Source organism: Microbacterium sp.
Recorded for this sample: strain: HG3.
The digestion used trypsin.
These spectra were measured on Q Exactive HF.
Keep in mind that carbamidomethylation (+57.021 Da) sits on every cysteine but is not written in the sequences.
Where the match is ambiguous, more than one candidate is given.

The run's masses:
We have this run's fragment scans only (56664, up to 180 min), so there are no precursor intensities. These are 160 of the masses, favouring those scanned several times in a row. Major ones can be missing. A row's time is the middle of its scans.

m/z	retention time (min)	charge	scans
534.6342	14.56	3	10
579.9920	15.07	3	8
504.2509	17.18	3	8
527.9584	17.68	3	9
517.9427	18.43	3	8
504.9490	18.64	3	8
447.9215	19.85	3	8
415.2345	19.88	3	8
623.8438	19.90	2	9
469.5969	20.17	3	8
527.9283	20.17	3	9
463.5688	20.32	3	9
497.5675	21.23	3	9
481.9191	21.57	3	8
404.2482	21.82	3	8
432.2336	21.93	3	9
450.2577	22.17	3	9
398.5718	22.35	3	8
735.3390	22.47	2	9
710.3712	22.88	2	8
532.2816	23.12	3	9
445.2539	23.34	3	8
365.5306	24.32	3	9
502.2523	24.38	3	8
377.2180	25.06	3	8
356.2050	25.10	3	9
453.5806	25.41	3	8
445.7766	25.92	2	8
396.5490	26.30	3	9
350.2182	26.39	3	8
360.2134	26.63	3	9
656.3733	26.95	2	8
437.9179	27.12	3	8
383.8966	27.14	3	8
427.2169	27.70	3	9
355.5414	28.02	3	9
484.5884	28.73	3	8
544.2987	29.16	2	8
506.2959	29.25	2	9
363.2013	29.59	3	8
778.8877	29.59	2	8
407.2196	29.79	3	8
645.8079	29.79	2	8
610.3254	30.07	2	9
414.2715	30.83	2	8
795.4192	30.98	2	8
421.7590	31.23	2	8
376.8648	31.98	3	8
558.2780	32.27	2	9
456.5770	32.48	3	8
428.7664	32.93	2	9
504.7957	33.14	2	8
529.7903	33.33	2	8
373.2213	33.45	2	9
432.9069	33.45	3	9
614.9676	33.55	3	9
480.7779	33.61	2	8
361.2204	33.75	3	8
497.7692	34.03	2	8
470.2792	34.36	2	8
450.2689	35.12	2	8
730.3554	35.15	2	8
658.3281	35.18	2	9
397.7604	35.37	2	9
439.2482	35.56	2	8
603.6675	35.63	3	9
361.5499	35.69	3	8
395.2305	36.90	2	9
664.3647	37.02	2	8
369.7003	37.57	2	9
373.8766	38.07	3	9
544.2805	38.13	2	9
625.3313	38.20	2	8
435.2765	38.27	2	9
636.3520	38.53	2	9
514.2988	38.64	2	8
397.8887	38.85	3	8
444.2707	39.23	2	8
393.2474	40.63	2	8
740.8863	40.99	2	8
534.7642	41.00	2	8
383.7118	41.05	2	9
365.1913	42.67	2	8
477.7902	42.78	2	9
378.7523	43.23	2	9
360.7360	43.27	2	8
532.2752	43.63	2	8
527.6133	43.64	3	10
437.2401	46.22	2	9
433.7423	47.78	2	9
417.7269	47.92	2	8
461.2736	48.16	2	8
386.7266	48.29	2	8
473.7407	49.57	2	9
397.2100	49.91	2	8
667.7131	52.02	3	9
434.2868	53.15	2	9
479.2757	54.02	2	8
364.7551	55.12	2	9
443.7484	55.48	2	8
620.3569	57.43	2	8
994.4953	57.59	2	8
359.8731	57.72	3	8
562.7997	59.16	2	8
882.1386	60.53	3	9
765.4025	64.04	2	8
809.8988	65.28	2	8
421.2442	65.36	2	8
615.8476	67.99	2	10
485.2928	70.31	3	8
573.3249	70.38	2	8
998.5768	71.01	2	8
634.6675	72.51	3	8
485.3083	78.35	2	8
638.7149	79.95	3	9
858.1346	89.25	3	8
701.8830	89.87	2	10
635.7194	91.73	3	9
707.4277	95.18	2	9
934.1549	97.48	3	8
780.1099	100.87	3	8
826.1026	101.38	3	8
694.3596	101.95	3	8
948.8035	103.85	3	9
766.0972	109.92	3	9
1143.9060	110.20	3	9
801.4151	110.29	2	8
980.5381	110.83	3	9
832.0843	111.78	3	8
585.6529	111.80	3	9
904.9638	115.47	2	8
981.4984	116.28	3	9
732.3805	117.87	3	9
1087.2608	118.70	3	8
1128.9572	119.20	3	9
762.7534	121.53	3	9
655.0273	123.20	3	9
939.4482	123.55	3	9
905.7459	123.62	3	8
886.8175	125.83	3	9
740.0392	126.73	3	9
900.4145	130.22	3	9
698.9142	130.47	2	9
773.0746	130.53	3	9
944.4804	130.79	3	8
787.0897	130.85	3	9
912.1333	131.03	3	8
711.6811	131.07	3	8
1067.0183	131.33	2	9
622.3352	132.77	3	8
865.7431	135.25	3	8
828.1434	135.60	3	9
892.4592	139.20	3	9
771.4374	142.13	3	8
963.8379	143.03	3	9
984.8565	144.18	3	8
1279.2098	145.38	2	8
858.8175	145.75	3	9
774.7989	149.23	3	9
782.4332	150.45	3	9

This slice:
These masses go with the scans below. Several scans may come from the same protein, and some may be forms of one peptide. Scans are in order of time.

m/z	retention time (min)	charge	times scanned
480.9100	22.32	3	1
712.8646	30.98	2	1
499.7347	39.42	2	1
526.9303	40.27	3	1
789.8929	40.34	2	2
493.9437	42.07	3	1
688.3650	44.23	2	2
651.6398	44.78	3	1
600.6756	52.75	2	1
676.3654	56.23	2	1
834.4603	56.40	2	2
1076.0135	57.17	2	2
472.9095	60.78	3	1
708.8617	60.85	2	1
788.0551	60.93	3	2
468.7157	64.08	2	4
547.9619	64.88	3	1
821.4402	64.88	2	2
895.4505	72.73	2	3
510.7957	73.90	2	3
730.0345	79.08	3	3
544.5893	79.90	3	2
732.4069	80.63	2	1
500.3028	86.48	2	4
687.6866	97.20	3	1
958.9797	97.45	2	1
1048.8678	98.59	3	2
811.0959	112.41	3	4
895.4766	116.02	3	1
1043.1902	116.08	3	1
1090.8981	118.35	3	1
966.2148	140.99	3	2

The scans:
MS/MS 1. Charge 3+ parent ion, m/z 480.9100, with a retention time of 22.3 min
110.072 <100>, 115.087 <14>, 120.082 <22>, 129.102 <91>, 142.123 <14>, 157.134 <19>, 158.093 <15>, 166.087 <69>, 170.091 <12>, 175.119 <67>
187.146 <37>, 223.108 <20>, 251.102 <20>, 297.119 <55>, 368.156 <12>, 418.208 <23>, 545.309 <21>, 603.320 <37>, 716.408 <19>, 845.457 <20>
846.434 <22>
Candidate: VM[Oxidation]SYVEIGKGEGR, probable, 90%
Assigned peaks:
mz,ion
175.12,y(1)
418.21,y(4)
603.32,y(6)
716.41,y(7)
845.46,y(8)
158.09,y(1)-17

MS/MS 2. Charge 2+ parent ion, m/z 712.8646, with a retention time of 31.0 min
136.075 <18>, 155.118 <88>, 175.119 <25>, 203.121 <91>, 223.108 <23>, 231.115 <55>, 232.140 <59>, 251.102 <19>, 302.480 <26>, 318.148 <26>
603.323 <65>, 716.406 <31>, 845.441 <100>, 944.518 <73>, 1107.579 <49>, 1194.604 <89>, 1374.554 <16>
Against scan 1, this peptide measures about 15.99 Da lighter. Shared peaks include scan 1's y(1), y(6), y(7) and y(8).
Candidate: VMSYVEIGKGEGR, secure, 99%
Assigned peaks:
mz,ion
175.12,y(1)
232.14,y(2)
603.32,y(6)
716.41,y(7)
845.44,y(8)
944.52,y(9)
1107.58,y(10)
1194.60,y(11)
231.12,b(2)
318.15,b(3)
203.12,a(2)
223.11,int SY-28
251.10,int SY
136.08,immonium Y

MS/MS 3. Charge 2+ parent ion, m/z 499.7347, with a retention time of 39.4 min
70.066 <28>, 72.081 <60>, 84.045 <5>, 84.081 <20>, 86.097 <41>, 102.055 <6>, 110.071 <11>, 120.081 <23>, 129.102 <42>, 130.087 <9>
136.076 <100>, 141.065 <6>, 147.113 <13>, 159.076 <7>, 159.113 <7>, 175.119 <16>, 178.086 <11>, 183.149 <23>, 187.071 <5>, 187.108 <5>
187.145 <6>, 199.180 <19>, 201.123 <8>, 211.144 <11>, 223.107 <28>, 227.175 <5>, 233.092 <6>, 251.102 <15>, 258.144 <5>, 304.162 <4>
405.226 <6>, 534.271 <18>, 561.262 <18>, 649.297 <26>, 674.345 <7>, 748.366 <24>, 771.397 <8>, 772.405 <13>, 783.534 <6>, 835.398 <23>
Candidate: YSVDEMVR, secure, 99%
From: UDP-glucose 4-epimerase (MLI01_29230, A0A4Y4B8C2, Microbacterium maritypicum)
Assigned peaks:
mz,ion
175.12,y(1)
405.23,y(3)
534.27,y(4)
649.30,y(5)
748.37,y(6)
835.40,y(7)
251.10,b(2)
233.09,b(2)-18
223.11,a(2)
159.11,int SV-28
187.11,int SV
72.08,immonium V
84.05,immonium E-18
102.06,immonium E
136.08,immonium Y

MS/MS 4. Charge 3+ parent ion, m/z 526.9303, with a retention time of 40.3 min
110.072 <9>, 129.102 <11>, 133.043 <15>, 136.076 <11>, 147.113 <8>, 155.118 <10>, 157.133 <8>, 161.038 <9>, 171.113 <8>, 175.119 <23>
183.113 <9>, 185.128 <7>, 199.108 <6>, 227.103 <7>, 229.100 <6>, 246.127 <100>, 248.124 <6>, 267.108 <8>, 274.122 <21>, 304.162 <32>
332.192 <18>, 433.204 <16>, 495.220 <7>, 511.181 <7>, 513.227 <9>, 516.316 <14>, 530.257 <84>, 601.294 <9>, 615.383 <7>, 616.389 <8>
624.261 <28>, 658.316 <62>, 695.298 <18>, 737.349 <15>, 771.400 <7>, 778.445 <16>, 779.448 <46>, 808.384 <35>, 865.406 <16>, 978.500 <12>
Candidate: LDEHEIALGAPEER, secure, 99%
Assigned peaks:
mz,ion
175.12,y(1)
304.16,y(2)
433.20,y(3)
530.26,y(4)
601.29,y(5)
658.32,y(6)
771.40,y(7)
495.22,b(4)
624.26,b(5)
737.35,b(6)
808.38,b(7)
513.23,y(4)-17
157.13,int IA-28
171.11,int LG
185.13,int IA
199.11,int PE-28
227.10,int PE
267.11,int EH
511.18,int DEHE
110.07,immonium H
Apparently also in the isolation window: CIYVAIGQK, charge 2, m/z 526.28; its peaks: y(1) 147.11, b(2) 274.12, y(3) 332.19, y(5) 516.32, y(6) 615.38, y(7) 778.45

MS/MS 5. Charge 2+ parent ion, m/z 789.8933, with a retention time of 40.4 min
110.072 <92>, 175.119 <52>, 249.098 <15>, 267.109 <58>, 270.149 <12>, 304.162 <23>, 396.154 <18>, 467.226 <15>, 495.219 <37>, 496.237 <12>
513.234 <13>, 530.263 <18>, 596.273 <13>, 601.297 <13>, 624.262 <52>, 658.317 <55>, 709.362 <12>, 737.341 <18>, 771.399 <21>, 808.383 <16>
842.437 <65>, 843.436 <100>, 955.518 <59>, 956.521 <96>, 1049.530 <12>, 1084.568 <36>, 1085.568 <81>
The same neutral mass as scan 4, in a different charge state and at about the same time. Recurring here: that scan's b(6), b(7), y(1), y(2), y(4), y(5), y(6) and y(7).
Candidate: LDEHEIALGAPEER, secure, 99%
Assigned peaks:
mz,ion
175.12,y(1)
304.16,y(2)
530.26,y(4)
601.30,y(5)
658.32,y(6)
771.40,y(7)
842.44,y(8)
955.52,y(9)
1084.57,y(10)
495.22,b(4)
624.26,b(5)
737.34,b(6)
808.38,b(7)
1049.53,b(10)
513.23,y(4)-17
467.23,a(4)
249.10,int EH-18
267.11,int EH
396.15,int EHE
110.07,immonium H

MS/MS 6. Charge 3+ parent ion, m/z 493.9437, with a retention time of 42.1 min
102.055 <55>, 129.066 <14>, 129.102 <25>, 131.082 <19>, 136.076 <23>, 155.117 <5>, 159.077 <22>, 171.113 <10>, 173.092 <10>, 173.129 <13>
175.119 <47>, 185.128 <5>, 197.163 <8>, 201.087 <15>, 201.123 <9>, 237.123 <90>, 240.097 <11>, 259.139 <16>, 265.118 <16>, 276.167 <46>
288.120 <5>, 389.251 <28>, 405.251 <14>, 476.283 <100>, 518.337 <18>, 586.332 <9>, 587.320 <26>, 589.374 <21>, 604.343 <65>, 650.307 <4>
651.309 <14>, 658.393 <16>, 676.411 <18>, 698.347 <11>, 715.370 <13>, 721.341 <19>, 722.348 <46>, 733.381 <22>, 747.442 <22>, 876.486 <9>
Candidate: KYILASAEQSLTR, probable, 85%; KYLLASAEQSLTR, outside chance, 10%
Mass alone cannot separate the I and L versions.
From: L-glyceraldehyde 3-phosphate reductase (mgrA, A0AAJ5SLN0, Microbacterium maritypicum)
Assigned peaks (first sequence):
mz,ion
175.12,y(1)
276.17,y(2)
389.25,y(3)
476.28,y(4)
604.34,y(5)
733.38,y(6)
405.25,b(3)
518.34,b(4)
589.37,b(5)
676.41,b(6)
747.44,b(7)
876.49,b(8)
259.14,y(2)-17
586.33,y(5)-18
587.32,y(5)-17
715.37,y(6)-18
658.39,b(6)-18
131.08,int AS-28
159.08,int AS
173.09,int AE-28
173.13,int SL-28
185.13,int LA
201.09,int AE
201.12,int SL
288.12,int SAE
102.06,immonium E
136.08,immonium Y

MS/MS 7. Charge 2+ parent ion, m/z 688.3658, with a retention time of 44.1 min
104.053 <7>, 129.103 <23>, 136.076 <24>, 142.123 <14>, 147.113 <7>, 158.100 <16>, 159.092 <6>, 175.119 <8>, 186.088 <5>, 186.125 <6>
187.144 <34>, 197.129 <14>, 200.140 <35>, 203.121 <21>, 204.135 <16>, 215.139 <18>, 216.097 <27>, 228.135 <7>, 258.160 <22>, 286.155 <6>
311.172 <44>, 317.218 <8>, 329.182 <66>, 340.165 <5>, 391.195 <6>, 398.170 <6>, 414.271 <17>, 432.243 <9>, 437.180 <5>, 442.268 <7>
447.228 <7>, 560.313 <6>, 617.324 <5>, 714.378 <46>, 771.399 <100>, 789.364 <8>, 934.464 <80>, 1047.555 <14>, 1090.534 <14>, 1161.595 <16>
Candidate: ITNLYGPGQDLGK, secure, 99%
Assigned peaks:
mz,ion
147.11,y(1)
204.14,y(2)
317.22,y(3)
432.24,y(4)
560.31,y(5)
617.32,y(6)
714.38,y(7)
771.40,y(8)
934.46,y(9)
1047.56,y(10)
1161.60,y(11)
215.14,b(2)
329.18,b(3)
442.27,b(4)
129.10,y(1)-18
186.13,y(2)-18
197.13,b(2)-18
311.17,b(3)-18
187.14,a(2)
414.27,a(4)
186.09,int GQ
200.14,int NL-28
216.10,int TN
228.14,int NL
340.17,int GPGQ
391.20,int NLY
398.17,int PGQD
136.08,immonium Y

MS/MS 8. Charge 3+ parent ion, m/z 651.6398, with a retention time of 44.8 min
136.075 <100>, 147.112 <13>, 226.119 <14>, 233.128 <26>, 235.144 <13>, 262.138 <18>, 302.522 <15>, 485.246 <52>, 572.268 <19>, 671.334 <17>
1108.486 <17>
Candidate: NKGGQPYTDGTYVYFDK, probable, 90%
Assigned peaks:
mz,ion
147.11,y(1)
262.14,y(2)
572.27,y(4)
671.33,y(5)
485.25,b(5)
226.12,b(2)-17
136.08,immonium Y

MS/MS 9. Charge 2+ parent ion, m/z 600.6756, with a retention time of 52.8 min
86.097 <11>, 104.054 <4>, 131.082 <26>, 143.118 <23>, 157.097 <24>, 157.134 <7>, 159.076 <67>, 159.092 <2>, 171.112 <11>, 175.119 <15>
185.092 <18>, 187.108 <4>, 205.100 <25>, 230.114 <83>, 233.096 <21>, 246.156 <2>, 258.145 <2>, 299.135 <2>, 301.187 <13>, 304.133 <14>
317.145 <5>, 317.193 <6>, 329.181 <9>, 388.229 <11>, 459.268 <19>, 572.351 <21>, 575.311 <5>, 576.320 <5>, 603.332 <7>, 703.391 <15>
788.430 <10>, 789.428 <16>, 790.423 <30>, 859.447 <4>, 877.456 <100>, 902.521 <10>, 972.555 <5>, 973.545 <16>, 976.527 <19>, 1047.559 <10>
Candidate: unknown

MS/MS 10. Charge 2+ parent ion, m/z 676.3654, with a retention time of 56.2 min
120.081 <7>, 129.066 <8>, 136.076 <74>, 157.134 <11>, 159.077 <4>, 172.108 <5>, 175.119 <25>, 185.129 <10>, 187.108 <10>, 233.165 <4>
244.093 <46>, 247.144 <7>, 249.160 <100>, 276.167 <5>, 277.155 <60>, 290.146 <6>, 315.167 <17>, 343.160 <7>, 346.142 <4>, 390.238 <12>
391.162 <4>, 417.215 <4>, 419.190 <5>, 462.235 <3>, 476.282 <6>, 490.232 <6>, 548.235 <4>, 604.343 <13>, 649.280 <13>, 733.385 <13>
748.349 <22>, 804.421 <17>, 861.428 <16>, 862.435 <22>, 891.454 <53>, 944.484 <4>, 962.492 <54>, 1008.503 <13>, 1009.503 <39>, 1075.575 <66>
Compared with scan 6, the neutral mass is about 128.09 Da lighter. Shared peaks include that scan's y(1), y(2), y(4), y(5) and y(6). Moved by the same mass: scan 6's b(3) to 277.16 (b(2) here), b(4) to 390.24 (b(3) here).
Candidate: YILASAEQSLTR, probable, 85%; YLLASAEQSLTR, outside chance, 10%
Mass alone cannot separate the I and L versions.
From: L-glyceraldehyde 3-phosphate reductase (mgrA, A0AAJ5SLN0, Microbacterium maritypicum)
Assigned peaks (first sequence):
mz,ion
175.12,y(1)
276.17,y(2)
476.28,y(4)
604.34,y(5)
733.39,y(6)
804.42,y(7)
891.45,y(8)
962.49,y(9)
1075.58,y(10)
277.16,b(2)
390.24,b(3)
944.48,y(9)-18
249.16,a(2)
157.13,int LA-28
159.08,int AS
185.13,int LA
136.08,immonium Y
Apparently also in the isolation window: AGDVFIVTEEDR, charge 2, m/z 675.83; its peaks: b(2) 129.07, b(3) 244.09, y(2) 290.15, b(4) 343.16, y(3) 419.19, b(5) 490.23, y(4) 548.24, y(5) 649.28, y(6) 748.35, y(7) 861.43, y(8) 1008.50

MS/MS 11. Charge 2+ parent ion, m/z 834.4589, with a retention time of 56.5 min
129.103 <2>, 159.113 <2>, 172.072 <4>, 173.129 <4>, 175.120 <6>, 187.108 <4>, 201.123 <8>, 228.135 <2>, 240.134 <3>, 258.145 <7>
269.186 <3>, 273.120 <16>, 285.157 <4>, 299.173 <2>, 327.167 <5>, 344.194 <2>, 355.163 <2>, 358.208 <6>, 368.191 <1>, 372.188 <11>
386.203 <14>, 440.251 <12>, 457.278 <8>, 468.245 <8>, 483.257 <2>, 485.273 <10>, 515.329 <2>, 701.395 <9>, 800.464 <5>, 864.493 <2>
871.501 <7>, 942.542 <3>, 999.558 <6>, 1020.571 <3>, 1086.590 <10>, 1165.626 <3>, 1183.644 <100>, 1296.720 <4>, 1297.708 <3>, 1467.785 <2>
Candidate: VTGNLPSGAAVGEQLVR, secure, 99%
From: Flagellar hook protein FlgE (PWF71_04365, A0AAJ5VCW1, Microbacterium maritypicum)
Assigned peaks:
mz,ion
175.12,y(1)
515.33,y(4)
701.40,y(6)
800.46,y(7)
871.50,y(8)
942.54,y(9)
999.56,y(10)
1086.59,y(11)
1183.64,y(12)
1296.72,y(13)
1467.79,y(15)
201.12,b(2)
258.15,b(3)
372.19,b(4)
485.27,b(5)
1165.63,y(12)-18
240.13,b(3)-18
355.16,b(4)-17
468.25,b(5)-17
173.13,a(2)
344.19,a(4)
457.28,a(5)
172.07,int GN
228.14,int NL
273.12,int TGN
285.16,int GNL
299.17,int GAAV
386.20,int TGNL
483.26,int PSGAAV

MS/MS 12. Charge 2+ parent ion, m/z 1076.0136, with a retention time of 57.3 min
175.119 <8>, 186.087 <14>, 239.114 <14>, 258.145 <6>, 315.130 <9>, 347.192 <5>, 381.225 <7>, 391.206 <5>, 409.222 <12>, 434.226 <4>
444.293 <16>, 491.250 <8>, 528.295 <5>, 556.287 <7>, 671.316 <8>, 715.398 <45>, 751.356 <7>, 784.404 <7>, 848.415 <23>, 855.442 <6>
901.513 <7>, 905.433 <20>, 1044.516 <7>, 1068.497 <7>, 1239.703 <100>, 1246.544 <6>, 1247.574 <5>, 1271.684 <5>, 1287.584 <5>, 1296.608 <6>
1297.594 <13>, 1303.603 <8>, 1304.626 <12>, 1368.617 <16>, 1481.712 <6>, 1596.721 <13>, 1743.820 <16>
Candidate: GITHFDLANNYGPPYGSAEK, secure, 99%
From: L-glyceraldehyde 3-phosphate reductase (mgrA, A0AAJ5SLN0, Microbacterium maritypicum)
Assigned peaks:
mz,ion
347.19,y(3)
434.23,y(4)
491.25,y(5)
751.36,y(7)
848.42,y(8)
905.43,y(9)
1068.50,y(10)
1296.61,y(12)
409.22,b(4)
556.29,b(5)
671.32,b(6)
784.40,b(7)
855.44,b(8)
1303.60,b(12)
258.15,y(2)-18
391.21,b(4)-18
381.23,a(4)
528.30,a(5)

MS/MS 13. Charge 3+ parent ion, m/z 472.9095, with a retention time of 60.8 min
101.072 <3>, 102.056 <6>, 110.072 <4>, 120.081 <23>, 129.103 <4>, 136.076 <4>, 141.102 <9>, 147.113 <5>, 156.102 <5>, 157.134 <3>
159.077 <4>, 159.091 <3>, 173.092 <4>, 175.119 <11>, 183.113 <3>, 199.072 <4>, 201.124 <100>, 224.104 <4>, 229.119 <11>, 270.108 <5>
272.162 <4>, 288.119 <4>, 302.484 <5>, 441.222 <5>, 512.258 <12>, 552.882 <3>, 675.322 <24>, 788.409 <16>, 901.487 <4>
Candidate: DIESALLYAHER, secure, 99%
Assigned peaks:
mz,ion
175.12,y(1)
441.22,y(3)
512.26,y(4)
675.32,y(5)
788.41,y(6)
901.49,y(7)
229.12,b(2)
201.12,a(2)
159.08,int SA
270.11,int ESA-18
272.16,int SAL
288.12,int ESA
102.06,immonium E
110.07,immonium H
136.08,immonium Y

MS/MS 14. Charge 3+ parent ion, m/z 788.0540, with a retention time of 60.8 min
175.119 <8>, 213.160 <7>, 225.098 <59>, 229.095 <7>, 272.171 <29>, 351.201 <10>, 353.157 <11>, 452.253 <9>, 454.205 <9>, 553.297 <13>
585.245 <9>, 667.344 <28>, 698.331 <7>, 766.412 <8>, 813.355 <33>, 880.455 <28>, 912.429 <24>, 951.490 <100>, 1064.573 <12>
Candidate: SHQTMLDVTGNNIANVNTTGFK, secure, 99%
From: Flagellar hook protein FlgE (PWF71_04365, A0AAJ5VCW1, Microbacterium maritypicum)
Assigned peaks:
mz,ion
351.20,y(3)
452.25,y(4)
553.30,y(5)
667.34,y(6)
766.41,y(7)
880.46,y(8)
951.49,y(9)
1064.57,y(10)
225.10,b(2)
353.16,b(3)
454.21,b(4)
585.25,b(5)
698.33,b(6)
813.36,b(7)
912.43,b(8)
229.10,int NN

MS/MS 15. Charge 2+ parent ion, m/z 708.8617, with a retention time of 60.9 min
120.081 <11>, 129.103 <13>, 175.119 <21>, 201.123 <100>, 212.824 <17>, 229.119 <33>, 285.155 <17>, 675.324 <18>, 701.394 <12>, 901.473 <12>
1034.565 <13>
The same neutral mass as scan 13, at another charge and at about the same time. Recurring here: that scan's b(2), y(1), y(5) and y(7).
Candidate: DIESALLYAHER, probable, 90%
Assigned peaks:
mz,ion
175.12,y(1)
675.32,y(5)
901.47,y(7)
229.12,b(2)
201.12,a(2)

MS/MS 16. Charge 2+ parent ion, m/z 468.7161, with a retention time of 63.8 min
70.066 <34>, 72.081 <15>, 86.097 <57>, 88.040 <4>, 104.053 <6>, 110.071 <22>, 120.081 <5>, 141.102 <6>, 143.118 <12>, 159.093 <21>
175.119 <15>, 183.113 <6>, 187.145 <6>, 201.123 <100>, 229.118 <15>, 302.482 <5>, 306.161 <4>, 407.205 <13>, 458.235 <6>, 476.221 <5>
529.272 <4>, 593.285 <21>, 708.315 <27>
Candidate: DLDWTMR, secure, 99%
From: UDP-glucose 4-epimerase (MLI01_29230, A0A4Y4B8C2, Microbacterium maritypicum)
Assigned peaks:
mz,ion
175.12,y(1)
306.16,y(2)
407.21,y(3)
593.29,y(4)
708.32,y(5)
229.12,b(2)
88.04,a(1)
201.12,a(2)
86.10,immonium L/I
104.05,immonium M
159.09,immonium W

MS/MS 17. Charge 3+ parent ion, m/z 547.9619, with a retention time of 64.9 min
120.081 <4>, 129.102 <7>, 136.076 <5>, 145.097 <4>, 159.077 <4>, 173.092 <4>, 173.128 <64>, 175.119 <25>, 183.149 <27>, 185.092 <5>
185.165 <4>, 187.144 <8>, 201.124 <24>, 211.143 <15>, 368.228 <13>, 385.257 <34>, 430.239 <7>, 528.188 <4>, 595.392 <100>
Candidate: TVTTEADETVPLPLR, probable, 90%
Assigned peaks:
mz,ion
175.12,y(1)
385.26,y(3)
595.39,y(5)
201.12,b(2)
368.23,y(3)-17
173.13,a(2)
183.15,int PL-28
211.14,int PL

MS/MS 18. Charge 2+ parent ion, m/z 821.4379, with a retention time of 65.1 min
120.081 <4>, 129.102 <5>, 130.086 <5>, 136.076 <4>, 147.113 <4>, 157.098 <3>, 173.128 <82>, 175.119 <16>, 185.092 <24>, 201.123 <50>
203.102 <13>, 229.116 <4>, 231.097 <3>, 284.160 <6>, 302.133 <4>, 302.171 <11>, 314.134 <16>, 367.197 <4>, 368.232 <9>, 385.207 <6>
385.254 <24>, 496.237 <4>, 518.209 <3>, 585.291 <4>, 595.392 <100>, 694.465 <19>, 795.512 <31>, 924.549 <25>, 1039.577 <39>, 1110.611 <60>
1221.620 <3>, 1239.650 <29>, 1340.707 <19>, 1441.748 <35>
Same neutral mass as scan 17, in a different charge state and at about the same time. The peaks in common include scan 17's b(2), y(1), y(3) and y(5).
Candidate: TVTTEADETVPLPLR, secure, 99%
Assigned peaks:
mz,ion
175.12,y(1)
385.25,y(3)
595.39,y(5)
694.47,y(6)
795.51,y(7)
924.55,y(8)
1039.58,y(9)
1110.61,y(10)
1239.65,y(11)
1340.71,y(12)
1441.75,y(13)
201.12,b(2)
302.17,b(3)
368.23,y(3)-17
284.16,b(3)-18
385.21,b(4)-18
585.29,b(6)-18
173.13,a(2)
185.09,int TT-18
203.10,int TT
231.10,int TE
302.13,int TEA

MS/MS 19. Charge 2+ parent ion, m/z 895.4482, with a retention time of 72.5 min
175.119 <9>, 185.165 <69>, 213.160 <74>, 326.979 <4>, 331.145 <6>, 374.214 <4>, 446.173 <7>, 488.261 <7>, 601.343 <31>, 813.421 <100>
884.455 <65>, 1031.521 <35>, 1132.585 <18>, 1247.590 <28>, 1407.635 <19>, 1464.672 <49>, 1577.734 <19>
Candidate: IVIGCDTFAPDINGAAR, secure, 99%
Assigned peaks:
mz,ion
175.12,y(1)
374.21,y(4)
488.26,y(5)
601.34,y(6)
813.42,y(8)
884.46,y(9)
1031.52,y(10)
1132.59,y(11)
1247.59,y(12)
1407.64,y(13)
1464.67,y(14)
1577.73,y(15)
213.16,b(2)
185.17,a(2)
331.15,int IGC
446.17,int IGCD

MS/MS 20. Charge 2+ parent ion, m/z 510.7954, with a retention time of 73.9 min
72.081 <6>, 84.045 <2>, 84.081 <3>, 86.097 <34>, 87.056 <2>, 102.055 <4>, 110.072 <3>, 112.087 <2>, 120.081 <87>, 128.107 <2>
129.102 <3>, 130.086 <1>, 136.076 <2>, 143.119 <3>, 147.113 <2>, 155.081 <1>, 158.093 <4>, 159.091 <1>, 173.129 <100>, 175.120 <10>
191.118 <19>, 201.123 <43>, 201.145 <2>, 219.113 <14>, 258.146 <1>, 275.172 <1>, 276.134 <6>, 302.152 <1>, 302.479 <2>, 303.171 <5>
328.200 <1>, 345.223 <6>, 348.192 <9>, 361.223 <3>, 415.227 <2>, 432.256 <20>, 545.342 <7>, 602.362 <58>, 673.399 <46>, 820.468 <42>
Candidate: SLFAGISGLR, secure, 99%
From: Flagellar hook protein FlgE (PWF71_04365, A0AAJ5VCW1, Microbacterium maritypicum)
Assigned peaks:
mz,ion
175.12,y(1)
345.22,y(3)
432.26,y(4)
545.34,y(5)
602.36,y(6)
673.40,y(7)
820.47,y(8)
201.12,b(2)
348.19,b(3)
158.09,y(1)-17
328.20,y(3)-17
415.23,y(4)-17
173.13,a(2)
191.12,int FA-28
219.11,int FA
258.15,int GIS
276.13,int FAG
86.10,immonium L/I
112.09,immonium R-17
120.08,immonium F

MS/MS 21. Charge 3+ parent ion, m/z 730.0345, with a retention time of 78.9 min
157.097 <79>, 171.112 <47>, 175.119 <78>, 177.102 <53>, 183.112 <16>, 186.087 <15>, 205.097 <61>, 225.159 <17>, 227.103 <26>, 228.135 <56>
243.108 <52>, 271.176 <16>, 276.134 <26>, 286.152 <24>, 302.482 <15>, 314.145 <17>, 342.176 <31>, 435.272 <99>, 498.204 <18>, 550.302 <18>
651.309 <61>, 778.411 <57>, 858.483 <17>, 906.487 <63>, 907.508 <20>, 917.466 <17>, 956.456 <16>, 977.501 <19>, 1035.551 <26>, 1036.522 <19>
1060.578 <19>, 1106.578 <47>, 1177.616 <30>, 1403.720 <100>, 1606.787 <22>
Candidate: GVIGGAGASDPEAAEKVEDLFR, probable, 90%
Assigned peaks:
mz,ion
175.12,y(1)
435.27,y(3)
550.30,y(4)
778.41,y(6)
1035.55,y(8)
1106.58,y(9)
1177.62,y(10)
1403.72,y(12)
157.10,b(2)
171.11,int IG
186.09,int GGA
227.10,int PE
228.14,int IGG
243.11,int GGAG

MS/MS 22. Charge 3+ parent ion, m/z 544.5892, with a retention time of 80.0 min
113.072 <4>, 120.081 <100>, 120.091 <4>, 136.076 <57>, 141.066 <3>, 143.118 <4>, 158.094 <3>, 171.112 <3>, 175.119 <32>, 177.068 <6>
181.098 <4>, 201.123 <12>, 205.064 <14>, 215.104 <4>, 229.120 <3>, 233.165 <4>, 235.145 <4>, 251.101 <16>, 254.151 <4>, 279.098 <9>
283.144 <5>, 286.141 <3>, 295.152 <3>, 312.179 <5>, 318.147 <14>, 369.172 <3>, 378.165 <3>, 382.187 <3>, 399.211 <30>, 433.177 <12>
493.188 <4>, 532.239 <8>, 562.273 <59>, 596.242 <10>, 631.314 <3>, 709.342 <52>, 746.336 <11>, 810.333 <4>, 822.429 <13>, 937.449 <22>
Candidate: M[Oxidation]GLDYVDIFYSHR, secure, 99%
From: L-glyceraldehyde 3-phosphate reductase (mgrA, A0AAJ5SLN0, Microbacterium maritypicum)
Assigned peaks:
mz,ion
175.12,y(1)
312.18,y(2)
399.21,y(3)
562.27,y(4)
709.34,y(5)
822.43,y(6)
937.45,y(7)
205.06,b(2)
318.15,b(3)
433.18,b(4)
596.24,b(5)
810.33,b(7)
158.09,y(1)-17
295.15,y(2)-17
382.19,y(3)-17
141.07,b(2)-64
254.15,b(3)-64
532.24,b(5)-64
631.31,b(6)-64
746.34,b(7)-64
177.07,a(2)
143.12,int GL-28
171.11,int GL
201.12,int LD-28
215.10,int VD
229.12,int LD
251.10,int YS
279.10,int DY
286.14,int GLD
378.17,int DYV
120.08,immonium F
136.08,immonium Y

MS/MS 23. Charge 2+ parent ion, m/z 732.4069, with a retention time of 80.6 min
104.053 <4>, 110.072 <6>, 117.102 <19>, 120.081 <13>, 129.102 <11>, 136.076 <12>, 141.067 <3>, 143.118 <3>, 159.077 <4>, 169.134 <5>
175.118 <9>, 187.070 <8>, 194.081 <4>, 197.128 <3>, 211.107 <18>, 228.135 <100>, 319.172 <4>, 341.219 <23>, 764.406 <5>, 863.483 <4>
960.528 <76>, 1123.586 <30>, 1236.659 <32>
Candidate: VQIYPVNFALSGR, secure, 99%
Assigned peaks:
mz,ion
175.12,y(1)
319.17,y(3)
764.41,y(7)
863.48,y(8)
960.53,y(9)
1123.59,y(10)
228.14,b(2)
341.22,b(3)
211.11,b(2)-17
169.13,int PV-28
197.13,int PV
120.08,immonium F
136.08,immonium Y

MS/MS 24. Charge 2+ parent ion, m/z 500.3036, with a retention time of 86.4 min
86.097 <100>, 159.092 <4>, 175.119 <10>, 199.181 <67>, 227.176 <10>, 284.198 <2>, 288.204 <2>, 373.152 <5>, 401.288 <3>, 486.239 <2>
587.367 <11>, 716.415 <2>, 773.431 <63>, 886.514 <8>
Candidate: LIGEWLLR, secure, 99%
From: UDP-glucose 4-epimerase (MLI01_29230, A0A4Y4B8C2, Microbacterium maritypicum)
Assigned peaks:
mz,ion
175.12,y(1)
288.20,y(2)
401.29,y(3)
587.37,y(4)
716.42,y(5)
773.43,y(6)
886.51,y(7)
227.18,b(2)
284.20,b(3)
199.18,a(2)
373.15,int GEW
486.24,int IGEW
86.10,immonium L/I
159.09,immonium W

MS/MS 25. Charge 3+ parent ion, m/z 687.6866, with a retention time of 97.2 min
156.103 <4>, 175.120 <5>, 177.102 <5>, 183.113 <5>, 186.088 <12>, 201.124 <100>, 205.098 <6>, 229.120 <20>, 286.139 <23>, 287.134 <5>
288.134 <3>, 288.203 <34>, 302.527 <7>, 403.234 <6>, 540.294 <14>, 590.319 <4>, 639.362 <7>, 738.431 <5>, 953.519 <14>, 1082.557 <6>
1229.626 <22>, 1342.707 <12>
Candidate: DLGFTGQLFESQVVHDLR, secure, 99%
Assigned peaks:
mz,ion
175.12,y(1)
288.20,y(2)
403.23,y(3)
540.29,y(4)
639.36,y(5)
738.43,y(6)
953.52,y(8)
1082.56,y(9)
1229.63,y(10)
1342.71,y(11)
229.12,b(2)
286.14,b(3)
201.12,a(2)
177.10,int GF-28
186.09,int GQ
205.10,int GF
287.13,int TGQ

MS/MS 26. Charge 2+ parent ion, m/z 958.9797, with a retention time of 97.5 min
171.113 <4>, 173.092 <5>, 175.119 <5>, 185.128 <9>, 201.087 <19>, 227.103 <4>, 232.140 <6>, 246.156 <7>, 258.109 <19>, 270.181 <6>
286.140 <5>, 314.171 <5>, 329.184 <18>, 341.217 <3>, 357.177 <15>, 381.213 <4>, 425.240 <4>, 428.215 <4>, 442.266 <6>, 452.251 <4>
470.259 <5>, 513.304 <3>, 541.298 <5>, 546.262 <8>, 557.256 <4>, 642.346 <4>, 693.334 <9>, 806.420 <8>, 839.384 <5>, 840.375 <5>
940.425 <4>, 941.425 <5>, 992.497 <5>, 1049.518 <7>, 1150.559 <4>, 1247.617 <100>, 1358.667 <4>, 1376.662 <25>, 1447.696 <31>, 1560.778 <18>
Candidate: AEGVLAEPTGWLFGNEAR, secure, 99%
Assigned peaks:
mz,ion
175.12,y(1)
246.16,y(2)
546.26,y(5)
693.33,y(6)
806.42,y(7)
992.50,y(8)
1049.52,y(9)
1150.56,y(10)
1247.62,y(11)
1376.66,y(12)
1447.70,y(13)
1560.78,y(14)
201.09,b(2)
258.11,b(3)
357.18,b(4)
470.26,b(5)
541.30,b(6)
452.25,b(5)-18
173.09,a(2)
329.18,a(4)
442.27,a(5)
513.30,a(6)
185.13,int LA
227.10,int EP
270.18,int GVL
286.14,int EGV
314.17,int LAE
341.22,int GVLA

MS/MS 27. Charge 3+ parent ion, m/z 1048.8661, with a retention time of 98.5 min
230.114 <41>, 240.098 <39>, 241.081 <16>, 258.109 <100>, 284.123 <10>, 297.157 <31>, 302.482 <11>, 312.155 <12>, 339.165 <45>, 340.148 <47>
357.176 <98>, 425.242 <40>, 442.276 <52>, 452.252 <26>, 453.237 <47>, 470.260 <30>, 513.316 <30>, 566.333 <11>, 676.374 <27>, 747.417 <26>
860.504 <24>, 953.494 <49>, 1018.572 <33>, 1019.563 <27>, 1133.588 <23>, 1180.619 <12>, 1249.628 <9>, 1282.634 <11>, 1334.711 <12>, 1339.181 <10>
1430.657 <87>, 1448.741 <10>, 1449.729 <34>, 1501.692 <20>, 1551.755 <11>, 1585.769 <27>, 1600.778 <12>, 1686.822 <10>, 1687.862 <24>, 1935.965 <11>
Candidate: QEVILSGPGESLTFTHDTVDSALAYAPGIR, probable, 90%
Assigned peaks:
mz,ion
442.28,y(4)
513.32,y(5)
676.37,y(6)
747.42,y(7)
860.50,y(8)
1018.57,y(10)
1133.59,y(11)
1448.74,y(14)
1585.77,y(15)
1686.82,y(16)
258.11,b(2)
357.18,b(3)
470.26,b(4)
240.10,b(2)-18
241.08,b(2)-17
339.17,b(3)-18
340.15,b(3)-17
452.25,b(4)-18
453.24,b(4)-17
230.11,a(2)
284.12,int PGE

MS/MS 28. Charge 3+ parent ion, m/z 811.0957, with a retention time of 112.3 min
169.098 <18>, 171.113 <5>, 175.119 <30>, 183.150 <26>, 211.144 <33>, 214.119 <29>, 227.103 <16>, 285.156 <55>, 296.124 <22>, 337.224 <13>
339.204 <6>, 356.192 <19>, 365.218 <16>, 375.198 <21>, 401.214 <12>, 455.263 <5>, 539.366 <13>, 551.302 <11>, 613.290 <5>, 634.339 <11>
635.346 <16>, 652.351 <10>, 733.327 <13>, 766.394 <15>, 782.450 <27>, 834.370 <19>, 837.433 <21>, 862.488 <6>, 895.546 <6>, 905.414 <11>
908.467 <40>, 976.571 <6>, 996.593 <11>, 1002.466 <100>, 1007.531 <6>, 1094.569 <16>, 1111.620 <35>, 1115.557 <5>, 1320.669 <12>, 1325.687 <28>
Candidate: RALVVGADLTDPESVAAMFEAIR, secure, 99%
Assigned peaks:
mz,ion
175.12,y(1)
635.35,y(5)
766.39,y(6)
837.43,y(7)
908.47,y(8)
1007.53,y(9)
1094.57,y(10)
1320.67,y(12)
539.37,b(5)
782.45,b(8)
895.55,b(9)
996.59,b(10)
1111.62,b(11)

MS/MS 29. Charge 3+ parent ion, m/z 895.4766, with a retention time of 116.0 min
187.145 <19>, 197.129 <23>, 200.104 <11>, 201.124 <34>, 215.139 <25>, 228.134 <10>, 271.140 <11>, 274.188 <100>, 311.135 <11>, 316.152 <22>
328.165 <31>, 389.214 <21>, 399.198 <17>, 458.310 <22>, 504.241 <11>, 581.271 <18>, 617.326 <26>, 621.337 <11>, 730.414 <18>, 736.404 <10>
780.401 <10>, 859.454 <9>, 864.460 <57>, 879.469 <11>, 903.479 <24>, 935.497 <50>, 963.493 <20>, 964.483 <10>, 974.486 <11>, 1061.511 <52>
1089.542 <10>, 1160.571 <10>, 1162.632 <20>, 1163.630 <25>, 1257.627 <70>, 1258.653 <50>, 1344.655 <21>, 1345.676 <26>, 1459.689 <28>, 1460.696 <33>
Candidate: not identified

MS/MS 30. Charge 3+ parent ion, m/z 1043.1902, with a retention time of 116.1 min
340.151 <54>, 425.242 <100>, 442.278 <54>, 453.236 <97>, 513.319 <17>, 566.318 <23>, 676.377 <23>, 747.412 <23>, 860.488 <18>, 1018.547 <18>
Relative to scan 27, this peptide measures about 17.03 Da lighter. Recurring here: scan 27's y(4), y(5), y(6), y(7) and y(8). Moved by the same mass: that scan's b(3) to 340.15, b(4) to 453.24.
Candidate: [Gln->pyro-Glu]-QEVILSGPGESLTFTHDTVDSALAYAPGIR, probable, 90%
Assigned peaks:
mz,ion
442.28,y(4)
513.32,y(5)
676.38,y(6)
747.41,y(7)
860.49,y(8)
340.15,b(3)
453.24,b(4)
566.32,b(5)
425.24,a(4)

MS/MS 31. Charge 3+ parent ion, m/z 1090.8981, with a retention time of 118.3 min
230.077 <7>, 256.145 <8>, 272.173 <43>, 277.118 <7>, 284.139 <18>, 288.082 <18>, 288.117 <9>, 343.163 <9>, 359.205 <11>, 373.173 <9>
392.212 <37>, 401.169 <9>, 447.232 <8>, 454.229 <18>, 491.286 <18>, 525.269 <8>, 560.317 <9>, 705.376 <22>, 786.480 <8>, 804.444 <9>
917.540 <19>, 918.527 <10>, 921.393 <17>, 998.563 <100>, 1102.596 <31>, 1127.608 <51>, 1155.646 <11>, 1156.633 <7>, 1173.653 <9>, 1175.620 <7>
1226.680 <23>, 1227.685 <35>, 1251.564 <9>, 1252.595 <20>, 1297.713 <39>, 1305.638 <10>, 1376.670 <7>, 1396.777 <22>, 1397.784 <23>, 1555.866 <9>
Candidate: DDGIVDIGLHSEPNLEAVVAVEPDLIISGQR, probable, 90%
Assigned peaks:
mz,ion
447.23,y(4)
560.32,y(5)
786.48,y(7)
998.56,y(9)
1127.61,y(10)
1226.68,y(11)
1297.71,y(12)
1396.78,y(13)
288.08,b(3)
401.17,b(4)
1251.56,b(12)
373.17,a(4)
454.23,int EPNL
525.27,int PNLEA
1397.78,y(13) 13C

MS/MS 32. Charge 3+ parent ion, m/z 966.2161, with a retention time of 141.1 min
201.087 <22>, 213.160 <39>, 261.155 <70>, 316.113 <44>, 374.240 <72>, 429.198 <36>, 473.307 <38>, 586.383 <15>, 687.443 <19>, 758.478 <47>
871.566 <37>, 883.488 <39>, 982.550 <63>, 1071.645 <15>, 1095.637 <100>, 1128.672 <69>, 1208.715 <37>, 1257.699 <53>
Candidate: unknown

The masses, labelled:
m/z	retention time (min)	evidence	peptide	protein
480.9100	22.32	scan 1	VM[Oxidation]SYVEIGKGEGR	-
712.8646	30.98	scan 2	VMSYVEIGKGEGR	-
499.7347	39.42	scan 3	YSVDEMVR	UDP-glucose 4-epimerase (A0A4Y4B8C2)
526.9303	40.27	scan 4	LDEHEIALGAPEER	-
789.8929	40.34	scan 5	LDEHEIALGAPEER	-
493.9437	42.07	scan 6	KYILASAEQSLTR	mgrA
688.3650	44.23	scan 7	ITNLYGPGQDLGK	-
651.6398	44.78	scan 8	NKGGQPYTDGTYVYFDK	-
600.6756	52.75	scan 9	unassigned	-
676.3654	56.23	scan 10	YILASAEQSLTR	mgrA
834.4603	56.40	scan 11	VTGNLPSGAAVGEQLVR	Flagellar hook protein FlgE (A0AAJ5VCW1)
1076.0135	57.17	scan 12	GITHFDLANNYGPPYGSAEK	mgrA
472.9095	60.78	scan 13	DIESALLYAHER	-
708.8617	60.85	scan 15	DIESALLYAHER	-
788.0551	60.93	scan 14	SHQTMLDVTGNNIANVNTTGFK	Flagellar hook protein FlgE (A0AAJ5VCW1)
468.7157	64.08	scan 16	DLDWTMR	UDP-glucose 4-epimerase (A0A4Y4B8C2)
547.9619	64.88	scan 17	TVTTEADETVPLPLR	-
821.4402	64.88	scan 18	TVTTEADETVPLPLR	-
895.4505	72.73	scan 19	IVIGCDTFAPDINGAAR	-
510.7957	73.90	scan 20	SLFAGISGLR	Flagellar hook protein FlgE (A0AAJ5VCW1)
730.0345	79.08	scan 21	GVIGGAGASDPEAAEKVEDLFR	-
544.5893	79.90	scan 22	M[Oxidation]GLDYVDIFYSHR	mgrA
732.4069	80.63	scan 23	VQIYPVNFALSGR	-
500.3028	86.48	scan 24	LIGEWLLR	UDP-glucose 4-epimerase (A0A4Y4B8C2)
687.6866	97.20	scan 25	DLGFTGQLFESQVVHDLR	-
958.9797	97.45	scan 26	AEGVLAEPTGWLFGNEAR	-
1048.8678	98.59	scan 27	QEVILSGPGESLTFTHDTVDSALAYAPGIR	-
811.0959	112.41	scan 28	RALVVGADLTDPESVAAMFEAIR	-
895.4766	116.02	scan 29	unassigned	-
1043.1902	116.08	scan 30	[Gln->pyro-Glu]-QEVILSGPGESLTFTHDTVDSALAYAPGIR	-
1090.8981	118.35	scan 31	DDGIVDIGLHSEPNLEAVVAVEPDLIISGQR	-
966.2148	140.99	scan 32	unassigned	-

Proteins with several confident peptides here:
- Scans 3, 16 and 24: 3 peptides of UDP-glucose 4-epimerase (MLI01_29230, A0A4Y4B8C2, Microbacterium maritypicum). These scans cover residues 146-153 and 301-315 of its 326 residues.
- Scans 6, 10, 12 and 22: 4 peptides of L-glyceraldehyde 3-phosphate reductase (mgrA, A0AAJ5SLN0, Microbacterium maritypicum). These scans cover residues 71-90 and 129-154 of its 355 residues.
- Scans 11, 14 and 20: 3 peptides of Flagellar hook protein FlgE (PWF71_04365, A0AAJ5VCW1, Microbacterium maritypicum). These scans cover residues 4-35 and 171-187 of its 386 residues.